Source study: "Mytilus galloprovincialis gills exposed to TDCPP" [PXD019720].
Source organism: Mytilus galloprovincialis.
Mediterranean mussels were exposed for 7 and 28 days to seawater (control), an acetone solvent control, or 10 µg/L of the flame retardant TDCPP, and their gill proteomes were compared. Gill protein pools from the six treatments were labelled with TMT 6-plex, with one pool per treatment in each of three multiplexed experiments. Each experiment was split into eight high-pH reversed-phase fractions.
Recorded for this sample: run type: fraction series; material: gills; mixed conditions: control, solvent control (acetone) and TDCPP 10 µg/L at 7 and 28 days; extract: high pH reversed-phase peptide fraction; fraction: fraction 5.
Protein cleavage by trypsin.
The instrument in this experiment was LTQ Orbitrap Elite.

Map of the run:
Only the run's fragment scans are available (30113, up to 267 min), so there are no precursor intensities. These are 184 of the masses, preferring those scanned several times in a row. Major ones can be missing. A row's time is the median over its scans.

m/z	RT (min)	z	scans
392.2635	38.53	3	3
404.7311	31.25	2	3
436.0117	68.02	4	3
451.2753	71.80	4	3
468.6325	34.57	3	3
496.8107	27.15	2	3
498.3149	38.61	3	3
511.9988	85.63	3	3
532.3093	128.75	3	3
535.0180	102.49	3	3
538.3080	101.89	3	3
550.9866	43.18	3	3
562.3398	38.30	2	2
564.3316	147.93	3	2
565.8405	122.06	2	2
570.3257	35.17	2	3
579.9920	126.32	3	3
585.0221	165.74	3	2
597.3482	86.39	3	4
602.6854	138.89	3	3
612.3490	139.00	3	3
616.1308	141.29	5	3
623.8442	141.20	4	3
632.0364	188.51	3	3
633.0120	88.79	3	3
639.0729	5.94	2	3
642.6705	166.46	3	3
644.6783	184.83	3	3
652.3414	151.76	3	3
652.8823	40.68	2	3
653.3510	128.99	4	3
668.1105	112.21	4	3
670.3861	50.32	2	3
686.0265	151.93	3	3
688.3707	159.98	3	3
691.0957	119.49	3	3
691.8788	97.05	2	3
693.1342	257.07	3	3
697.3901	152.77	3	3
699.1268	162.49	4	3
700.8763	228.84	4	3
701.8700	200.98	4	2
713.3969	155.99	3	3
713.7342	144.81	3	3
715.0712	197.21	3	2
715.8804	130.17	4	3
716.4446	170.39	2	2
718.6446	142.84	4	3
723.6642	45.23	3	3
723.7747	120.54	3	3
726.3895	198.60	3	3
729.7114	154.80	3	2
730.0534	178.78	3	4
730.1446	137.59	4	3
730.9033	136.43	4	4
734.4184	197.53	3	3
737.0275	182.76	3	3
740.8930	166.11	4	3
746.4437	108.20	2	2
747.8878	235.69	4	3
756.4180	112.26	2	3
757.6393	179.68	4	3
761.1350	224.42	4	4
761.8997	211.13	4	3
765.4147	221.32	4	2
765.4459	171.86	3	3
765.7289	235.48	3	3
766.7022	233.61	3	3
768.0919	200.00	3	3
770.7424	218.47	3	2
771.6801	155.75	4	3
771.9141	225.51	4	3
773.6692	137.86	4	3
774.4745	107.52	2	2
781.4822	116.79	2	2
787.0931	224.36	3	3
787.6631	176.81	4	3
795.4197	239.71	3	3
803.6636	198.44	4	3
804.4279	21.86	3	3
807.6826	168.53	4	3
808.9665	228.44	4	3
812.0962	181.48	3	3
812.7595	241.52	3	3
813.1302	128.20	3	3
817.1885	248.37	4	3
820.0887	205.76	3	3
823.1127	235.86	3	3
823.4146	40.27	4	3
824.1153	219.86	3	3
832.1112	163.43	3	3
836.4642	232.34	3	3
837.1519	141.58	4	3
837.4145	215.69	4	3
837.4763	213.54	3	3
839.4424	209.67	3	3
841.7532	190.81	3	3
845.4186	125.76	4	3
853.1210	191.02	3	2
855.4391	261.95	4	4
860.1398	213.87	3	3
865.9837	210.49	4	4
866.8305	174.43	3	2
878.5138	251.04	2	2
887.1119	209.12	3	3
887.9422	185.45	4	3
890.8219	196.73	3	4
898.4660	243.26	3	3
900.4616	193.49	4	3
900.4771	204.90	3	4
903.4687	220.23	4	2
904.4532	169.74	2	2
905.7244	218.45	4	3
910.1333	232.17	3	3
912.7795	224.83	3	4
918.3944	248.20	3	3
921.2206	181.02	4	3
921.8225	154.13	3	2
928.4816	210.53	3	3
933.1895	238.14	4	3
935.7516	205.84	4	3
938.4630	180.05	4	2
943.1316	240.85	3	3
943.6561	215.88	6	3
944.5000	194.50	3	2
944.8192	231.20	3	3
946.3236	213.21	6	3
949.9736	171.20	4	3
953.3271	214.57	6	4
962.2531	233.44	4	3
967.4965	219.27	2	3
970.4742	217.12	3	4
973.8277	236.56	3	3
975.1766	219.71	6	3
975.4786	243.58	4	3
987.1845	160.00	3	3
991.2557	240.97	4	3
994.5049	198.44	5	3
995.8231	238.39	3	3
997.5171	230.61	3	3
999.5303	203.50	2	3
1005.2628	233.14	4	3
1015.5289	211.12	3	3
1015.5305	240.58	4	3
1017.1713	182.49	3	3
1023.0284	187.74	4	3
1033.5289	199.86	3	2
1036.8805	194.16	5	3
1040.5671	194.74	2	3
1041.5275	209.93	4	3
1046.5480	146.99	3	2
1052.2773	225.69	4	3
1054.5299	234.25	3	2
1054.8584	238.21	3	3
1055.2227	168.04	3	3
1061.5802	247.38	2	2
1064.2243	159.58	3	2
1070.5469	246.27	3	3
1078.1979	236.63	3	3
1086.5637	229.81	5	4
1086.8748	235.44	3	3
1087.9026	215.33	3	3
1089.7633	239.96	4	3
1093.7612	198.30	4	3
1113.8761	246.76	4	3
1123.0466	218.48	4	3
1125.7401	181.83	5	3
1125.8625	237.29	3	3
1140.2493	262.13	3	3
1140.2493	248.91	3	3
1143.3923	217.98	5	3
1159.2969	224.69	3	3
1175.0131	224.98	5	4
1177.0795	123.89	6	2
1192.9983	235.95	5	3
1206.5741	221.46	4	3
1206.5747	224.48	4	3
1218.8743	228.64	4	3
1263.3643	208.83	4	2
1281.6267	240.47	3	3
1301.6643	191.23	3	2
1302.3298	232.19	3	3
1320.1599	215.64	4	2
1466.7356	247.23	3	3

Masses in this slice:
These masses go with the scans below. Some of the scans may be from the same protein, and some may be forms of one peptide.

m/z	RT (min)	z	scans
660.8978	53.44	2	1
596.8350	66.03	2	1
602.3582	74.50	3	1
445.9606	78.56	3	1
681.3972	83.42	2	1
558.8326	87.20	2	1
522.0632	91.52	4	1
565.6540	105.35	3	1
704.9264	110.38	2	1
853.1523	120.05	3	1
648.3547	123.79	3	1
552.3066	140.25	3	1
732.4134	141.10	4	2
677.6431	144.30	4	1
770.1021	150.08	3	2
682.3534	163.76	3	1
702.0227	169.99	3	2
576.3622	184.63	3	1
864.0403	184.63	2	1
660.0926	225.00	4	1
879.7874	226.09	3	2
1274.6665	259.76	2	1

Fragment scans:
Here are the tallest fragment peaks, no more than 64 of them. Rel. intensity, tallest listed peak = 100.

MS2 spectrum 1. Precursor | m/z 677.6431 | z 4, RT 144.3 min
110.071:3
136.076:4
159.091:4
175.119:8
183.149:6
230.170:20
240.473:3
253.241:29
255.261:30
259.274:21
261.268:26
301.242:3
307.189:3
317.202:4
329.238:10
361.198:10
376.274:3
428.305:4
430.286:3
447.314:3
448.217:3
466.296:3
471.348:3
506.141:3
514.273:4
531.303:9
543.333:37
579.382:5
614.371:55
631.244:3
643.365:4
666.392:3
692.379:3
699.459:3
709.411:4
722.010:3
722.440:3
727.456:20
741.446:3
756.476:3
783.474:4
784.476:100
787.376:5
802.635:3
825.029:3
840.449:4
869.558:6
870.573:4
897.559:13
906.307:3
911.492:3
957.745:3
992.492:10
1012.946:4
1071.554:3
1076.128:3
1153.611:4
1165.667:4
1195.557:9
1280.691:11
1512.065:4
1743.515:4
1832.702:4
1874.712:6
ID: (+229.16)-VVDALGIPIDGK(+229.16)GPLGTDERAR - 90%
Protein: ATP synthase subunit alpha (MGAL_10B056553, A0A8B6CRC1)
Ion assignments:
  175.12 y1
  531.30 y4
  1071.55 y10
  329.24 b1
  428.31 b2
  543.33 b3
  614.37 b4
  727.46 b5
  784.48 b6
  897.56 b7
  514.27 y4-NH3
  301.24 a1
  699.46 a5
  756.48 a6
  869.56 a7
  230.17 cleaved tag

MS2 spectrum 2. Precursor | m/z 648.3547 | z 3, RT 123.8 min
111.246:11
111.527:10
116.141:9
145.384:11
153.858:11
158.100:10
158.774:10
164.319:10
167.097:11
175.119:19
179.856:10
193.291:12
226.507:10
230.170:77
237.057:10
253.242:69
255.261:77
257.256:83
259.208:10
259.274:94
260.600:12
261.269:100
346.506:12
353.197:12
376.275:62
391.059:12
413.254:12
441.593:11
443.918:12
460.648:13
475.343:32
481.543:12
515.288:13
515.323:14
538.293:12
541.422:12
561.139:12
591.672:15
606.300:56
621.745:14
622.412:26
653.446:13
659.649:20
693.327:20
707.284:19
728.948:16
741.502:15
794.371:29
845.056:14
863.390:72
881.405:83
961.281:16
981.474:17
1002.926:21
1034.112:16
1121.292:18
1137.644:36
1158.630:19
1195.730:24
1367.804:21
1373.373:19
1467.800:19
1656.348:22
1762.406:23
ID: (+229.16)-SSSDSTSVVNQFVK(+229.16) - 99%
Protein: Cullin-associated NEDD8-dissociated protein 1 (MGAL_10B048999, A0A8B6GZC3)
Ion assignments:
  376.28 y1
  475.34 y2
  622.41 y3
  606.30 b4
  693.33 b5
  794.37 b6
  881.41 b7
  863.39 b7-H2O
  230.17 cleaved tag

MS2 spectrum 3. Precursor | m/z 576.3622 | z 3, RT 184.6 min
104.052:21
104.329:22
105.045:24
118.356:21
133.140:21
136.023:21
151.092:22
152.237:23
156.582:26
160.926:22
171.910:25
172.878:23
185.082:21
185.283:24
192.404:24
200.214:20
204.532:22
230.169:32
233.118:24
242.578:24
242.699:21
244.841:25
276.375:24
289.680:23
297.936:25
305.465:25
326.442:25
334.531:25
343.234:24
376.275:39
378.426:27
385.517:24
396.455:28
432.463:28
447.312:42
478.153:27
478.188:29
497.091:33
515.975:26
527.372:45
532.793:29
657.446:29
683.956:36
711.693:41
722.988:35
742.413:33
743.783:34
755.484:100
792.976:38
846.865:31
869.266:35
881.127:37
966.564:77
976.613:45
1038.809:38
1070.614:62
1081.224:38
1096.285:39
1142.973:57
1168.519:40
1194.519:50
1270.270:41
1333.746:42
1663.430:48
ID: (+229.16)-IIAIDVTDPLAK(+229.16) - 90%
Protein: Inorganic pyrophosphatase (MGAL_10B029702, A0A8B6HD25)
Ion assignments:
  376.28 y1
  447.31 y2
  657.45 y4
  527.37 b3
  755.48 b5
  1070.61 b8
  230.17 cleaved tag

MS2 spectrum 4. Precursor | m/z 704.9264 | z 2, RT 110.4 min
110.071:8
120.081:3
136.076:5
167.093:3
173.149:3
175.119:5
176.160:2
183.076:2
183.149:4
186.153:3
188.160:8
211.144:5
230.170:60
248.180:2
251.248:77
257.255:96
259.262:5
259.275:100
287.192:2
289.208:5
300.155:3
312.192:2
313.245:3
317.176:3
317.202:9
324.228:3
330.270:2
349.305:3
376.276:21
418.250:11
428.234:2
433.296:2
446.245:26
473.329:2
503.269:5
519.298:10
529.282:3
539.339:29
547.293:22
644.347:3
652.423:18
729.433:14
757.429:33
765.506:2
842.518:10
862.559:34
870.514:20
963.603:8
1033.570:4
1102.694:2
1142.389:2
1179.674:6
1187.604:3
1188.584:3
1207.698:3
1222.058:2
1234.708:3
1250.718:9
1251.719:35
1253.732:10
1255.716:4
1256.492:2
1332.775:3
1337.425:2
ID: (+229.16)-SETPLIYK(+229.16) - 99%
Protein: Isoleucine--tRNA ligase, cytoplasmic (MGAL_10B019699, A0A8B6DZ60)
Ion assignments:
  376.28 y1
  539.34 y2
  652.42 y3
  765.51 y4
  862.56 y5
  963.60 y6
  317.20 b1
  446.25 b2
  547.29 b3
  644.35 b4
  757.43 b5
  870.51 b6
  1033.57 b7
  428.23 b2-H2O
  529.28 b3-H2O
  289.21 a1
  418.25 a2
  519.30 a3
  729.43 a5
  842.52 a6
  312.19 internal TPL
  324.23 internal PLI
  136.08 Imm-Y
  230.17 cleaved tag

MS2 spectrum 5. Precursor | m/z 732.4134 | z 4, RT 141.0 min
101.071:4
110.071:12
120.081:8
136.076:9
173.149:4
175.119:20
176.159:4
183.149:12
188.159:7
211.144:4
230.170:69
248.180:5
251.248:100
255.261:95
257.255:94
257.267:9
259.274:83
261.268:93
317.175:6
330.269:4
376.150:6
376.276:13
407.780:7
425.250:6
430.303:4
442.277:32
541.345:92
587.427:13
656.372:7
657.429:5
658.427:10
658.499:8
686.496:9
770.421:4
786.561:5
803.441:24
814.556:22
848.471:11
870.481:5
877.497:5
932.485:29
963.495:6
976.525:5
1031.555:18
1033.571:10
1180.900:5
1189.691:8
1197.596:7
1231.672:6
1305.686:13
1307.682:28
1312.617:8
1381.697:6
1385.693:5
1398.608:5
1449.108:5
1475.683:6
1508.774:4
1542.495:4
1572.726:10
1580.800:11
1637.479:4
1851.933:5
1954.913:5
ID: (+229.16)-K(+229.16)VQPYDAYDK(+229.16)VEFDVPIGR - 99%
Protein: Complex I-49kD (MGAL_10B067506, A0A8B6F6I0)
Ion assignments:
  175.12 y1
  442.28 y4
  541.35 y5
  656.37 y6
  803.44 y7
  932.49 y8
  1031.56 y9
  587.43 b1
  686.50 b2
  814.56 b3
  407.78 b3++
  1189.69 b6
  425.25 y4-NH3
  658.50 a2
  786.56 a3
  376.15 internal PYD
  101.07 Imm-Q
  120.08 Imm-F
  136.08 Imm-Y
  230.17 cleaved tag

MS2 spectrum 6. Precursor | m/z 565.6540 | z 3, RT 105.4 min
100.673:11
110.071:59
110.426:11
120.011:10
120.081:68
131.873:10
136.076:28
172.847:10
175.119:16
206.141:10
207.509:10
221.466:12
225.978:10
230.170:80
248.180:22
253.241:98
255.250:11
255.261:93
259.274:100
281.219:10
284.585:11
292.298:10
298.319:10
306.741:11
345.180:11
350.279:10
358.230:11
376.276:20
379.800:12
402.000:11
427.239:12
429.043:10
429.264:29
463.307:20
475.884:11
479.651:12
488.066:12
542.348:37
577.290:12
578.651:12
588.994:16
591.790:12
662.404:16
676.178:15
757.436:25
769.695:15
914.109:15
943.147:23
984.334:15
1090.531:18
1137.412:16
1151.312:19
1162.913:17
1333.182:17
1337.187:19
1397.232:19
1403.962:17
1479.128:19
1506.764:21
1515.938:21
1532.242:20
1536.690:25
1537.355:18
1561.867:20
ID: (+229.16)-QALSQFEAQSK(+229.16) - 99%
Protein: Cleavage and polyadenylation specificity factor subunit 6 (MGAL_10B010384, A0A8B6GKI2)
Ion assignments:
  376.28 y1
  463.31 y2
  662.40 y4
  358.23 b1
  429.26 b2
  542.35 b3
  757.44 b5
  120.08 Imm-F
  230.17 cleaved tag

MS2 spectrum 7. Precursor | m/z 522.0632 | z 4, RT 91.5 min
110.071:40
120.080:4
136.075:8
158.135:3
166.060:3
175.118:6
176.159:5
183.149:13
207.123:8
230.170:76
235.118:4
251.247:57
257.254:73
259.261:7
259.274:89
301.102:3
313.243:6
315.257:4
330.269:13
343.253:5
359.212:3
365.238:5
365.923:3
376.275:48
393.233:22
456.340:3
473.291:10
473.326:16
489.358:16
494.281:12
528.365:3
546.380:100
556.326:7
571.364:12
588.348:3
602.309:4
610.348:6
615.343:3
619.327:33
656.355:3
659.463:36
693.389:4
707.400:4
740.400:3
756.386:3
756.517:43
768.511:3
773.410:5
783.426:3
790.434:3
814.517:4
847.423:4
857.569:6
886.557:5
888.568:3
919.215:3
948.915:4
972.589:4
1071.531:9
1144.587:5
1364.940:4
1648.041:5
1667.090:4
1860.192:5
ID: (+229.16)-YEPHK(+229.16)DTPLGIK(+229.16) - 99%
Protein: Nuclear protein localization protein 4 homolog (MGAL_10B001544, A0A8B6H989)
Ion assignments:
  376.28 y1
  489.36 y2
  546.38 y3
  659.46 y4
  756.52 y5
  857.57 y6
  972.59 y7
  393.23 b1
  619.33 b3
  756.39 b4
  528.37 y3-H2O
  656.36 b7-H2O++
  790.43 b10-NH3++
  365.24 a1
  494.28 a2
  207.12 internal PH-CO
  235.12 internal PH
  473.29 internal K(+229.16)D
  610.35 internal HK(+229.16)D
  707.40 internal PHK(+229.16)D
  110.07 Imm-H
  136.08 Imm-Y
  230.17 cleaved tag

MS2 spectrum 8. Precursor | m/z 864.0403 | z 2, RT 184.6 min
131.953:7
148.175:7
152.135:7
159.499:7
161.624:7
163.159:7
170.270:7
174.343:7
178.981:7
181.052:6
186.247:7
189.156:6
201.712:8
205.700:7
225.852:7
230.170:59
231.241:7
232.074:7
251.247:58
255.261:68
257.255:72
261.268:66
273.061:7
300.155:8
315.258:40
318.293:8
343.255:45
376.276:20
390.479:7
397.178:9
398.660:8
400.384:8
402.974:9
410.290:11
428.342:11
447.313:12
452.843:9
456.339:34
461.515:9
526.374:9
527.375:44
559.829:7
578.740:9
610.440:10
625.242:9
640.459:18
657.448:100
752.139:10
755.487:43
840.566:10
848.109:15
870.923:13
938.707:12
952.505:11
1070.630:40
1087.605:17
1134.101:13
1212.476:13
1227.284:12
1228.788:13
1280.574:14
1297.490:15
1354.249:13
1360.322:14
The same neutral mass as scan 3, at another charge and at about the same time. Shared peaks include that scan's b3, b5, b8, y1, y2 and y4.
ID: (+229.16)-IIAIDVTDPLAK(+229.16) - 99%
Protein: Inorganic pyrophosphatase (MGAL_10B029702, A0A8B6HD25)
Ion assignments:
  376.28 y1
  447.31 y2
  657.45 y4
  343.26 b1
  456.34 b2
  527.38 b3
  640.46 b4
  755.49 b5
  1070.63 b8
  315.26 a1
  428.34 a2
  300.16 internal AID
  230.17 cleaved tag

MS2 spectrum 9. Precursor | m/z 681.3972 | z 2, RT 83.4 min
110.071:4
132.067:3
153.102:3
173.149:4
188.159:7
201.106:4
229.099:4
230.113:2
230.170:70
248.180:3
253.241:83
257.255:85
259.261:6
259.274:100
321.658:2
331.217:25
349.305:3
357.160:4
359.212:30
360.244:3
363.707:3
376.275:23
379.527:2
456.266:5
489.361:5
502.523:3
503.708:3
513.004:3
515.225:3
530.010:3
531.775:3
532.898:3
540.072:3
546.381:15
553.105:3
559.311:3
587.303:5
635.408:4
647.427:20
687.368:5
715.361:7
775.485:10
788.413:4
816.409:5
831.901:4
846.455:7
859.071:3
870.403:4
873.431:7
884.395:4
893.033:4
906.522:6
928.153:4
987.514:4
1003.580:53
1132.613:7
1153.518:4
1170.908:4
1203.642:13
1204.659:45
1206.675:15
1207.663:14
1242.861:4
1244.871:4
ID: (+229.16)-EPMQTGIK(+229.16) - 99%
Protein: ATP synthase subunit alpha (MGAL_10B056553, A0A8B6CRC1)
Ion assignments:
  376.28 y1
  489.36 y2
  546.38 y3
  647.43 y4
  775.49 y5
  906.52 y6
  1003.58 y7
  359.21 b1
  456.27 b2
  587.30 b3
  715.36 b4
  816.41 b5
  873.43 b6
  331.22 a1
  559.31 a3
  687.37 a4
  788.41 a5
  357.16 internal PMQ
  515.23 internal PMQTG
  230.17 cleaved tag

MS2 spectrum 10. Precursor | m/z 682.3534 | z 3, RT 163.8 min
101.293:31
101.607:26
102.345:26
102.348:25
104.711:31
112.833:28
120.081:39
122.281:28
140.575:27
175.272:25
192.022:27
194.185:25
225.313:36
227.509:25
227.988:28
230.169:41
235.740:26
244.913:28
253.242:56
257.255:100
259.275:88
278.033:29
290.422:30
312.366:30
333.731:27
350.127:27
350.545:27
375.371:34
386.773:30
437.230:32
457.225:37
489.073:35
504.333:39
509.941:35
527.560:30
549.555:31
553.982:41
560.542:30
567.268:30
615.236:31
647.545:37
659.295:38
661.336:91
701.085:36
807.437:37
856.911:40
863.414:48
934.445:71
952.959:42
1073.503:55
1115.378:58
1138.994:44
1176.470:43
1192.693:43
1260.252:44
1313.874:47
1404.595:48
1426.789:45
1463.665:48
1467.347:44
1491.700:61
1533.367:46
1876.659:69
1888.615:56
ID: (+229.16)-SNTEMAAMFESIQK(+229.16) - 40%
Protein: Cullin-associated NEDD8-dissociated protein 1 (MGAL_10B048999, A0A8B6GZC3), if the peptide is right
Ion assignments:
  504.33 y2
  661.34 b4
  863.41 b6
  934.45 b7
  120.08 Imm-F
  230.17 cleaved tag

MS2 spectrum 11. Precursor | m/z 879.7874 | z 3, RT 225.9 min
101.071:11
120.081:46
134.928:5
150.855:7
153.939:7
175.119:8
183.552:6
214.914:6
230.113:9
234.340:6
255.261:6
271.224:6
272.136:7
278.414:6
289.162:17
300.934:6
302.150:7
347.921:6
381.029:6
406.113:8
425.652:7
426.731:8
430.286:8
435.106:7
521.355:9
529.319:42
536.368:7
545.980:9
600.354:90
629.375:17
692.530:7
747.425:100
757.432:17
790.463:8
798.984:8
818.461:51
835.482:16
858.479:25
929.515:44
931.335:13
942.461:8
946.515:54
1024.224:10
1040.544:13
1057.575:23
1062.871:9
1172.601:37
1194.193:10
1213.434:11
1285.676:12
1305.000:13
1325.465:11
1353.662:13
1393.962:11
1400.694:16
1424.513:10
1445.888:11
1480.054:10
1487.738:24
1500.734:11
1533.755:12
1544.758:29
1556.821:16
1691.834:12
ID: (+229.16)-EVAAFAQFGSDLDQATQNLLNR - 99%
Protein: ATP synthase subunit alpha (MGAL_10B056553, A0A8B6CRC1)
Ion assignments:
  175.12 y1
  289.16 y2
  629.38 y5
  757.43 y6
  858.48 y7
  929.52 y8
  1057.58 y9
  1172.60 y10
  1285.68 y11
  1400.69 y12
  1487.74 y13
  1544.76 y14
  1691.83 y15
  529.32 b3
  600.35 b4
  747.43 b5
  818.46 b6
  946.52 b7
  272.14 y2-NH3
  1040.54 y9-NH3
  430.29 a2
  790.46 a6
  230.11 internal TQ
  101.07 Imm-Q
  120.08 Imm-F

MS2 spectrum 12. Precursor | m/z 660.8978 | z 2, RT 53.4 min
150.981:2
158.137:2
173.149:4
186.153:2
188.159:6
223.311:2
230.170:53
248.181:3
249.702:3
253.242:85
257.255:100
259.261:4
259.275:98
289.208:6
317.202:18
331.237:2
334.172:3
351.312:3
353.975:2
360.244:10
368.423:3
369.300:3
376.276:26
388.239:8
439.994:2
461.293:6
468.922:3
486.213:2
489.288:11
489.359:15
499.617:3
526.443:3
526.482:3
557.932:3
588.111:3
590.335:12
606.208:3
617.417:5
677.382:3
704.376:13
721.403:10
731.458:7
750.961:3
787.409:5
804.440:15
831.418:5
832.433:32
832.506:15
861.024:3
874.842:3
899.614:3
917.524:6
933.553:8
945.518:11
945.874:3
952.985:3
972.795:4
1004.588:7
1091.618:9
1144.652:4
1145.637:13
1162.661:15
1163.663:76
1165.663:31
ID: (+229.16)-SATTNQIK(+229.16) - 99%
Protein: DnaJ homolog subfamily B member 11 (MGAL_10B002755, A0A8B6DP55)
Ion assignments:
  376.28 y1
  489.36 y2
  617.42 y3
  731.46 y4
  832.51 y5
  933.55 y6
  1004.59 y7
  317.20 b1
  388.24 b2
  489.29 b3
  590.34 b4
  704.38 b5
  832.43 b6
  945.52 b7
  289.21 a1
  360.24 a2
  461.29 a3
  804.44 a6
  917.52 a7
  230.17 cleaved tag

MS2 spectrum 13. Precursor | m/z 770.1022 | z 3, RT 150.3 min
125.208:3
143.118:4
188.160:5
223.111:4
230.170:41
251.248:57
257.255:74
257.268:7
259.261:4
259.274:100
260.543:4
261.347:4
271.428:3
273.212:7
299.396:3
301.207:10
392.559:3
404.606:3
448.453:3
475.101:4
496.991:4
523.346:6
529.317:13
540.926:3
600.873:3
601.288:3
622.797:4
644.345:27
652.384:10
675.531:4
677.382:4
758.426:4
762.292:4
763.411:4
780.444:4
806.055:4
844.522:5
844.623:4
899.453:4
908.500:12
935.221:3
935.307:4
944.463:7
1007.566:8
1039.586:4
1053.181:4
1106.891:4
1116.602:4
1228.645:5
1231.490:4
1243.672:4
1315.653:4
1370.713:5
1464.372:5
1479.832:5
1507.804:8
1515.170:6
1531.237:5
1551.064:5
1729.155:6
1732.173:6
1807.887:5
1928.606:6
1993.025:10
ID: (+229.16)-ALDDWNK(+229.16)VQQEFK(+229.16) - 99%
Protein: Tetraspanin (MGAL_10B080476, A0A8B6HS44)
Ion assignments:
  523.35 y2
  652.38 y3
  780.44 y4
  908.50 y5
  1007.57 y6
  301.21 b1
  529.32 b3
  644.35 b4
  944.46 b6
  763.41 y4-NH3
  273.21 a1
  230.17 cleaved tag

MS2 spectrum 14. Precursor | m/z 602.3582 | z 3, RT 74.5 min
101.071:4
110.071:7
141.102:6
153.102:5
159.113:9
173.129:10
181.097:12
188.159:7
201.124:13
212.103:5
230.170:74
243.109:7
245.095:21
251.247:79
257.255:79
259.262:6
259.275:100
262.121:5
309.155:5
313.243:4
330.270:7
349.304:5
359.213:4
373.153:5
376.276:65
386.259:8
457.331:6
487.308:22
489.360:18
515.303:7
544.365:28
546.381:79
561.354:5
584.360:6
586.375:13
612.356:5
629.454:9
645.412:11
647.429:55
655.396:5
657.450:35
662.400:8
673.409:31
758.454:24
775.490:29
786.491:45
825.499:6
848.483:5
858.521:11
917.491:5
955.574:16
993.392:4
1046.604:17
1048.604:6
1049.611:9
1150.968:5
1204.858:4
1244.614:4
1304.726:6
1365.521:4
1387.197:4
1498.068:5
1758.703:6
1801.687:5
Against scan 9, this peptide measures about 443.27 Da heavier. The peaks in common include scan 9's y1, y2, y3, y4 and y5.
ID: ISVK(+229.16)EPM(+15.99)QTGIK(+229.16) - 50%; or ISVK(+229.16)EP(+15.99)MQTGIK(+229.16) - 45%
Protein: ATP synthase subunit alpha (MGAL_10B056553, A0A8B6CRC1)
Ion assignments (top candidate):
  376.28 y1
  489.36 y2
  546.38 y3
  647.43 y4
  775.49 y5
  201.12 b2
  657.45 b4
  786.49 b5
  758.45 y5-NH3
  858.52 y6-CH4SO
  955.57 y7-CH4SO
  173.13 a2
  629.45 a4
  373.15 internal PM(+15.99)Q
  544.37 internal SVK(+229.16)
  584.36 internal K(+229.16)EP
  586.38 internal VK(+229.16)E
  673.41 internal SVK(+229.16)E
  101.07 Imm-Q
  230.17 cleaved tag

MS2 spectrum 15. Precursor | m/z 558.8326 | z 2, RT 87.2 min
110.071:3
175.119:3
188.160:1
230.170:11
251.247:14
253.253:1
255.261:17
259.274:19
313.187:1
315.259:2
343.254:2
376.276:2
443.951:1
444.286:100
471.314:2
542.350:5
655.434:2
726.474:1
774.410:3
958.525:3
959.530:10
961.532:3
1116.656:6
ID: (+229.16)-LQALASER - 90%
Protein: Trichoplein keratin filament-binding protein (MGAL_10B041417, A0A8B6F4I1)
Ion assignments:
  175.12 y1
  774.41 y7
  343.25 b1
  471.31 b2
  542.35 b3
  655.43 b4
  726.47 b5
  315.26 a1
  1116.66 prec
  230.17 cleaved tag

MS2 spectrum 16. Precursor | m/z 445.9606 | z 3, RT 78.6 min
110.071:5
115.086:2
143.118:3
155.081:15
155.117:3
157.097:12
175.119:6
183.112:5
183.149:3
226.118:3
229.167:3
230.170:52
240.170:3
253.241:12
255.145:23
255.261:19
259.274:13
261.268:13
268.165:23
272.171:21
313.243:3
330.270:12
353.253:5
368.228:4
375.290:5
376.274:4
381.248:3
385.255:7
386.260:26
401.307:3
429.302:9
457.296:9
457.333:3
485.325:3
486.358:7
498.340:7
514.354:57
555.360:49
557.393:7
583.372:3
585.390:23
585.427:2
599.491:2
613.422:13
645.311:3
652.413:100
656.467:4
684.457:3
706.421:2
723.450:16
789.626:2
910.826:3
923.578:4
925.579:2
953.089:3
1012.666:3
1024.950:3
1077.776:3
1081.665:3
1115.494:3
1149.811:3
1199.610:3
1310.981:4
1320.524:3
ID: VGVK(+229.16)APGIIPR - 95%
Protein: ATP synthase subunit alpha (MGAL_10B056553, A0A8B6CRC1)
Ion assignments:
  175.12 y1
  272.17 y2
  385.26 y3
  498.34 y4
  555.36 y5
  652.41 y6
  723.45 y7
  157.10 b2
  613.42 b4
  684.46 b5
  255.15 y2-NH3
  368.23 y3-NH3
  706.42 y7-NH3
  585.43 a4
  656.47 a5
  226.12 internal APG
  268.17 internal PGI
  381.25 internal PGII
  514.35 internal GVK(+229.16)
  583.37 internal K(+229.16)APG
  585.39 internal GVK(+229.16)A
  230.17 cleaved tag

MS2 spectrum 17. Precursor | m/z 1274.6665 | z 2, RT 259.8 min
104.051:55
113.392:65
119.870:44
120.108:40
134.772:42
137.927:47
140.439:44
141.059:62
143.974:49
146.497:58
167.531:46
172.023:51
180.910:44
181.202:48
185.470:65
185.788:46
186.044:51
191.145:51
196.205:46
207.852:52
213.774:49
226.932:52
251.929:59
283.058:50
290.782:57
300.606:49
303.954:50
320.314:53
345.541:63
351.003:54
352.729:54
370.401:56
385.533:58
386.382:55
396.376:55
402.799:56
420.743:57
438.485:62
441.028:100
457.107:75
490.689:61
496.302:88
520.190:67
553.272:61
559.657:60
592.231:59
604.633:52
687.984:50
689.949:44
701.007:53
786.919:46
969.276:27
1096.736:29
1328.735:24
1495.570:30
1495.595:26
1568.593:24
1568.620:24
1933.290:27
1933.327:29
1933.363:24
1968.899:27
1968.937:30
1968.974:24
ID: unknown

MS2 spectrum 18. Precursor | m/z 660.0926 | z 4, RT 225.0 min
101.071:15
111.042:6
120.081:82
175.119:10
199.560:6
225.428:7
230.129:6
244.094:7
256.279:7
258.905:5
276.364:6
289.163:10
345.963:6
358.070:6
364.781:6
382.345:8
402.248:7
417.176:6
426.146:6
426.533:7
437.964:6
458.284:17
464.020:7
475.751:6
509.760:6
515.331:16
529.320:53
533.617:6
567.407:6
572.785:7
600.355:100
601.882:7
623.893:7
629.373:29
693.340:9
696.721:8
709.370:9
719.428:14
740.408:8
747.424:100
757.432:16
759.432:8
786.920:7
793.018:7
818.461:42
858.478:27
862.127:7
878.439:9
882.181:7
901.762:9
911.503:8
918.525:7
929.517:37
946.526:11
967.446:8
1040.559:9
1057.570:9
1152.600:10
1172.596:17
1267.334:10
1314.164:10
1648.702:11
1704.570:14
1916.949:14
Same neutral mass as scan 11, at another charge. Recurring here: that scan's y1, y2, y5, y6, y7, y8, y9 and y10.
ID: (+229.16)-EVAAFAQFGSDLDQATQNLLNR - 99%
Protein: ATP synthase subunit alpha (MGAL_10B056553, A0A8B6CRC1)
Ion assignments:
  175.12 y1
  289.16 y2
  402.25 y3
  515.33 y4
  629.37 y5
  757.43 y6
  858.48 y7
  929.52 y8
  1057.57 y9
  1172.60 y10
  458.28 b2
  529.32 b3
  600.36 b4
  747.42 b5
  818.46 b6
  946.53 b7
  740.41 y6-NH3
  911.50 y8-H2O
  1040.56 y9-NH3
  719.43 a5
  918.53 a7
  244.09 internal DQ
  101.07 Imm-Q
  120.08 Imm-F

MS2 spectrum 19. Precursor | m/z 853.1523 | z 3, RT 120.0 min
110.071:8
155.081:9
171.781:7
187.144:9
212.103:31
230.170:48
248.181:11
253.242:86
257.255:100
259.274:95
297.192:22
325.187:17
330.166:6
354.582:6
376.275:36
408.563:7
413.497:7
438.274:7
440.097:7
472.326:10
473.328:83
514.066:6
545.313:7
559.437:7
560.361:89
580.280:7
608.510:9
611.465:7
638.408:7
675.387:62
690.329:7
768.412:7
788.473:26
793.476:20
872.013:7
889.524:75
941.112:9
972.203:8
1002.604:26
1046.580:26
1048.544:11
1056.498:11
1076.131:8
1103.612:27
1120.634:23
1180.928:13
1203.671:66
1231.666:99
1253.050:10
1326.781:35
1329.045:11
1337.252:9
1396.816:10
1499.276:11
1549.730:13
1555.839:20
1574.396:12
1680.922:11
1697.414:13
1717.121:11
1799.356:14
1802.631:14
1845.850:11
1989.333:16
ID: (+229.16)-K(+229.16)TQDDGQPGGLLTLDSPK(+229.16) - 99%
Protein: Epsin (MGAL_10B004410, A0A8B6GBV6)
Ion assignments:
  376.28 y1
  473.33 y2
  560.36 y3
  675.39 y4
  788.47 y5
  889.52 y6
  1002.60 y7
  1326.78 y11
  1046.58 b5
  1103.61 b6
  1231.67 b7
  1555.84 b11
  559.44 a1
  1203.67 a7
  155.08 internal PG
  212.10 internal PGG
  325.19 internal PGGL
  330.17 internal TLD
  438.27 internal PGGLL
  230.17 cleaved tag

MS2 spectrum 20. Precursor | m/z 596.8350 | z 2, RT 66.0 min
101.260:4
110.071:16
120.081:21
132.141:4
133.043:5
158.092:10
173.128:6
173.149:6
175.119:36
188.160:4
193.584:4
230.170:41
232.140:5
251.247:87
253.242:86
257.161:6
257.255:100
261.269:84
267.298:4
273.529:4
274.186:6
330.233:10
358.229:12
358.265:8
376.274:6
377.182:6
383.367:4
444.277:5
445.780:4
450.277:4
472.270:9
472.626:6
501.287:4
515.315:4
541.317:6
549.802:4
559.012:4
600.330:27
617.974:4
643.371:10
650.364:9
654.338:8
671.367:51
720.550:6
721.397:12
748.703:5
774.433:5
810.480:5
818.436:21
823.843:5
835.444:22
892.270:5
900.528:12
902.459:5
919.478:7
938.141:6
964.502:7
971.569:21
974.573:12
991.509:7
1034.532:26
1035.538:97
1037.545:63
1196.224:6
ID: (+229.16)-QNAGAFTVR - 99%
Protein: prostaglandin-endoperoxide synthase (MGAL_10B072841, A0A8B6H908)
Ion assignments:
  175.12 y1
  274.19 y2
  650.36 y6
  721.40 y7
  835.44 y8
  358.23 b1
  472.27 b2
  600.33 b4
  671.37 b5
  818.44 b6
  919.48 b7
  158.09 y1-NH3
  257.16 y2-NH3
  654.34 b5-NH3
  902.46 b7-NH3
  330.23 a1
  444.28 a2
  515.32 a3
  643.37 a5
  377.18 internal GAFT
  120.08 Imm-F
  230.17 cleaved tag

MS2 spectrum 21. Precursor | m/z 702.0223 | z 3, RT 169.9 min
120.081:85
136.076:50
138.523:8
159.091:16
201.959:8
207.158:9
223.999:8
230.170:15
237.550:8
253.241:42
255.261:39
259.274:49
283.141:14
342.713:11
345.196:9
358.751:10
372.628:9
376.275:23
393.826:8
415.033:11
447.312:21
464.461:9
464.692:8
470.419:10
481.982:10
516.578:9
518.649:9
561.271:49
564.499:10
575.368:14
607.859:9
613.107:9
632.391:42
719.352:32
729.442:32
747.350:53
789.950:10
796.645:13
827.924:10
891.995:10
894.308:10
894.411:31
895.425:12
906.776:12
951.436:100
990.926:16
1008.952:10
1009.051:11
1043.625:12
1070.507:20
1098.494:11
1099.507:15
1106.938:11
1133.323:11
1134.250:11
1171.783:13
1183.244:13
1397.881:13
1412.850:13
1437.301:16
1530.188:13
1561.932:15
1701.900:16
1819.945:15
ID: (+229.16)-DSEWFGFYNPGQAK(+229.16) - 99%
Protein: Palmitoyl-protein thioesterase 1 (MGAL_10B082626, A0A8B6D6E2)
Ion assignments:
  376.28 y1
  447.31 y2
  575.37 y3
  632.39 y4
  729.44 y5
  345.20 b1
  561.27 b3
  747.35 b4
  894.41 b5
  951.44 b6
  1098.49 b7
  827.92 y12-H2O++
  719.35 a4
  1070.51 a7
  283.14 internal PGQ
  120.08 Imm-F
  136.08 Imm-Y
  159.09 Imm-W
  230.17 cleaved tag

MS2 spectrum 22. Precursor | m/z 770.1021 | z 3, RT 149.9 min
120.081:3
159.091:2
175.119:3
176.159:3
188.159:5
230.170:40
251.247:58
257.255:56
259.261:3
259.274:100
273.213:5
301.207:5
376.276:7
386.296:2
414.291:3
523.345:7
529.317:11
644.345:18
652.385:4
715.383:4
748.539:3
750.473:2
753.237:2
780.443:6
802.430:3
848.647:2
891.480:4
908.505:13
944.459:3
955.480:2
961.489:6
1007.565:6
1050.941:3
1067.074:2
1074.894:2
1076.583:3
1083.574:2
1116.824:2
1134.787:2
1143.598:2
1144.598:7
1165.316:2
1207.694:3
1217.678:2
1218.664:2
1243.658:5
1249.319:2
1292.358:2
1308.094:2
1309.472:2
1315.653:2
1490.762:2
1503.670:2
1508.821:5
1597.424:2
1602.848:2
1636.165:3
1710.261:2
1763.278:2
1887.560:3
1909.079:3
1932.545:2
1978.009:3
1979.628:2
Same precursor as scan 13 and at about the same time. Shared peaks include that scan's b3, b4, b6, y2, y3, y4, y5 and y6.
ID: (+229.16)-ALDDWNK(+229.16)VQQEFK(+229.16) - 99%
Protein: Tetraspanin (MGAL_10B080476, A0A8B6HS44)
Ion assignments:
  376.28 y1
  523.35 y2
  652.39 y3
  780.44 y4
  908.51 y5
  1007.57 y6
  301.21 b1
  414.29 b2
  529.32 b3
  644.35 b4
  944.46 b6
  891.48 y5-NH3
  273.21 a1
  386.30 a2
  120.08 Imm-F
  159.09 Imm-W
  230.17 cleaved tag

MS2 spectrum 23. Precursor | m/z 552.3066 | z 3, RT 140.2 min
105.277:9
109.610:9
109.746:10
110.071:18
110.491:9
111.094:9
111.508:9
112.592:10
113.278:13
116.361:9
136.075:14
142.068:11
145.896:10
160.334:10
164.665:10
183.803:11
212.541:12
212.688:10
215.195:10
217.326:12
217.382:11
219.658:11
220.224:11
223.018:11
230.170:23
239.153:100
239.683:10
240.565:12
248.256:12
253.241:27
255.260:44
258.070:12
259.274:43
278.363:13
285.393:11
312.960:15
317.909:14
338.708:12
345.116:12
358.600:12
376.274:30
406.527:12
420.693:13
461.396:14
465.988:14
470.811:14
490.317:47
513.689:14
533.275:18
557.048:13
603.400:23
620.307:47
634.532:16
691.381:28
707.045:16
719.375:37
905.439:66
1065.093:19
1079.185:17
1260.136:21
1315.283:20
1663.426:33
ID: (+229.16)-SSESVADFLNK(+229.16) - 99%
Protein: Nuclear protein localization protein 4 homolog (MGAL_10B001544, A0A8B6H989)
Ion assignments:
  376.27 y1
  490.32 y2
  603.40 y3
  533.28 b3
  620.31 b4
  719.38 b5
  905.44 b7
  691.38 a5
  230.17 cleaved tag

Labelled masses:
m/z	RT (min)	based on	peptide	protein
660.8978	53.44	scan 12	(+229.16)-SATTNQIK(+229.16)	DnaJ homolog subfamily B member 11 (A0A8B6DP55)
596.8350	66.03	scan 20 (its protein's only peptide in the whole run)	(+229.16)-QNAGAFTVR	prostaglandin-endoperoxide synthase (A0A8B6H908) (rests on one peptide)
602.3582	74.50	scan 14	ISVK(+229.16)EPM(+15.99)QTGIK(+229.16) (site uncertain)	ATP synthase subunit alpha (A0A8B6CRC1)
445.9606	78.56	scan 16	VGVK(+229.16)APGIIPR	ATP synthase subunit alpha (A0A8B6CRC1)
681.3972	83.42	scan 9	(+229.16)-EPMQTGIK(+229.16)	ATP synthase subunit alpha (A0A8B6CRC1)
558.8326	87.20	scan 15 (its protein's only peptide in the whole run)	(+229.16)-LQALASER	Trichoplein keratin filament-binding protein (A0A8B6F4I1) (rests on one peptide)
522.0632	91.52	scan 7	(+229.16)-YEPHK(+229.16)DTPLGIK(+229.16)	Nuclear protein localization protein 4 homolog (A0A8B6H989)
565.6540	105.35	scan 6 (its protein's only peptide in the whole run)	(+229.16)-QALSQFEAQSK(+229.16)	Cleavage and polyadenylation specificity factor subunit 6 (A0A8B6GKI2) (rests on one peptide)
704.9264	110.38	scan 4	(+229.16)-SETPLIYK(+229.16)	Isoleucine--tRNA ligase, cytoplasmic (A0A8B6DZ60)
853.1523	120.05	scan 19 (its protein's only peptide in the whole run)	(+229.16)-K(+229.16)TQDDGQPGGLLTLDSPK(+229.16)	Epsin (A0A8B6GBV6) (rests on one peptide)
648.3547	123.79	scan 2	(+229.16)-SSSDSTSVVNQFVK(+229.16)	Cullin-associated NEDD8-dissociated protein 1 (A0A8B6GZC3)
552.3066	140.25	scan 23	(+229.16)-SSESVADFLNK(+229.16)	Nuclear protein localization protein 4 homolog (A0A8B6H989)
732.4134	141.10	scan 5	(+229.16)-K(+229.16)VQPYDAYDK(+229.16)VEFDVPIGR	Complex I-49kD (A0A8B6F6I0)
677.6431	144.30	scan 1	(+229.16)-VVDALGIPIDGK(+229.16)GPLGTDERAR	ATP synthase subunit alpha (A0A8B6CRC1)
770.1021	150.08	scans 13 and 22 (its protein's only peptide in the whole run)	(+229.16)-ALDDWNK(+229.16)VQQEFK(+229.16)	Tetraspanin (A0A8B6HS44) (rests on one peptide)
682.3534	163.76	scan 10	(+229.16)-SNTEMAAMFESIQK(+229.16) (only a guess)	Cullin-associated NEDD8-dissociated protein 1 (A0A8B6GZC3), if the peptide is right
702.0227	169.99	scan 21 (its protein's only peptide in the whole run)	(+229.16)-DSEWFGFYNPGQAK(+229.16)	Palmitoyl-protein thioesterase 1 (A0A8B6D6E2) (rests on one peptide)
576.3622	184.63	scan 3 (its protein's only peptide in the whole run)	(+229.16)-IIAIDVTDPLAK(+229.16)	Inorganic pyrophosphatase (A0A8B6HD25) (rests on one peptide)
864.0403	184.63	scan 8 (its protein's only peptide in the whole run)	(+229.16)-IIAIDVTDPLAK(+229.16)	Inorganic pyrophosphatase (A0A8B6HD25) (rests on one peptide)
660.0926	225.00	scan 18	(+229.16)-EVAAFAQFGSDLDQATQNLLNR	ATP synthase subunit alpha (A0A8B6CRC1)
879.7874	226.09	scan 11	(+229.16)-EVAAFAQFGSDLDQATQNLLNR	ATP synthase subunit alpha (A0A8B6CRC1)
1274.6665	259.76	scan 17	unassigned	-

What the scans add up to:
- Scans 1, 9, 11, 14, 16 and 18: 5 peptides of ATP synthase subunit alpha (MGAL_10B056553, A0A8B6CRC1). These scans cover residues 148-192 and 440-461 of its 551 residues.
- Scans 7 and 23: 2 peptides of Nuclear protein localization protein 4 homolog (MGAL_10B001544, A0A8B6H989). These scans cover residues 27-37 and 262-273 of its 622 residues.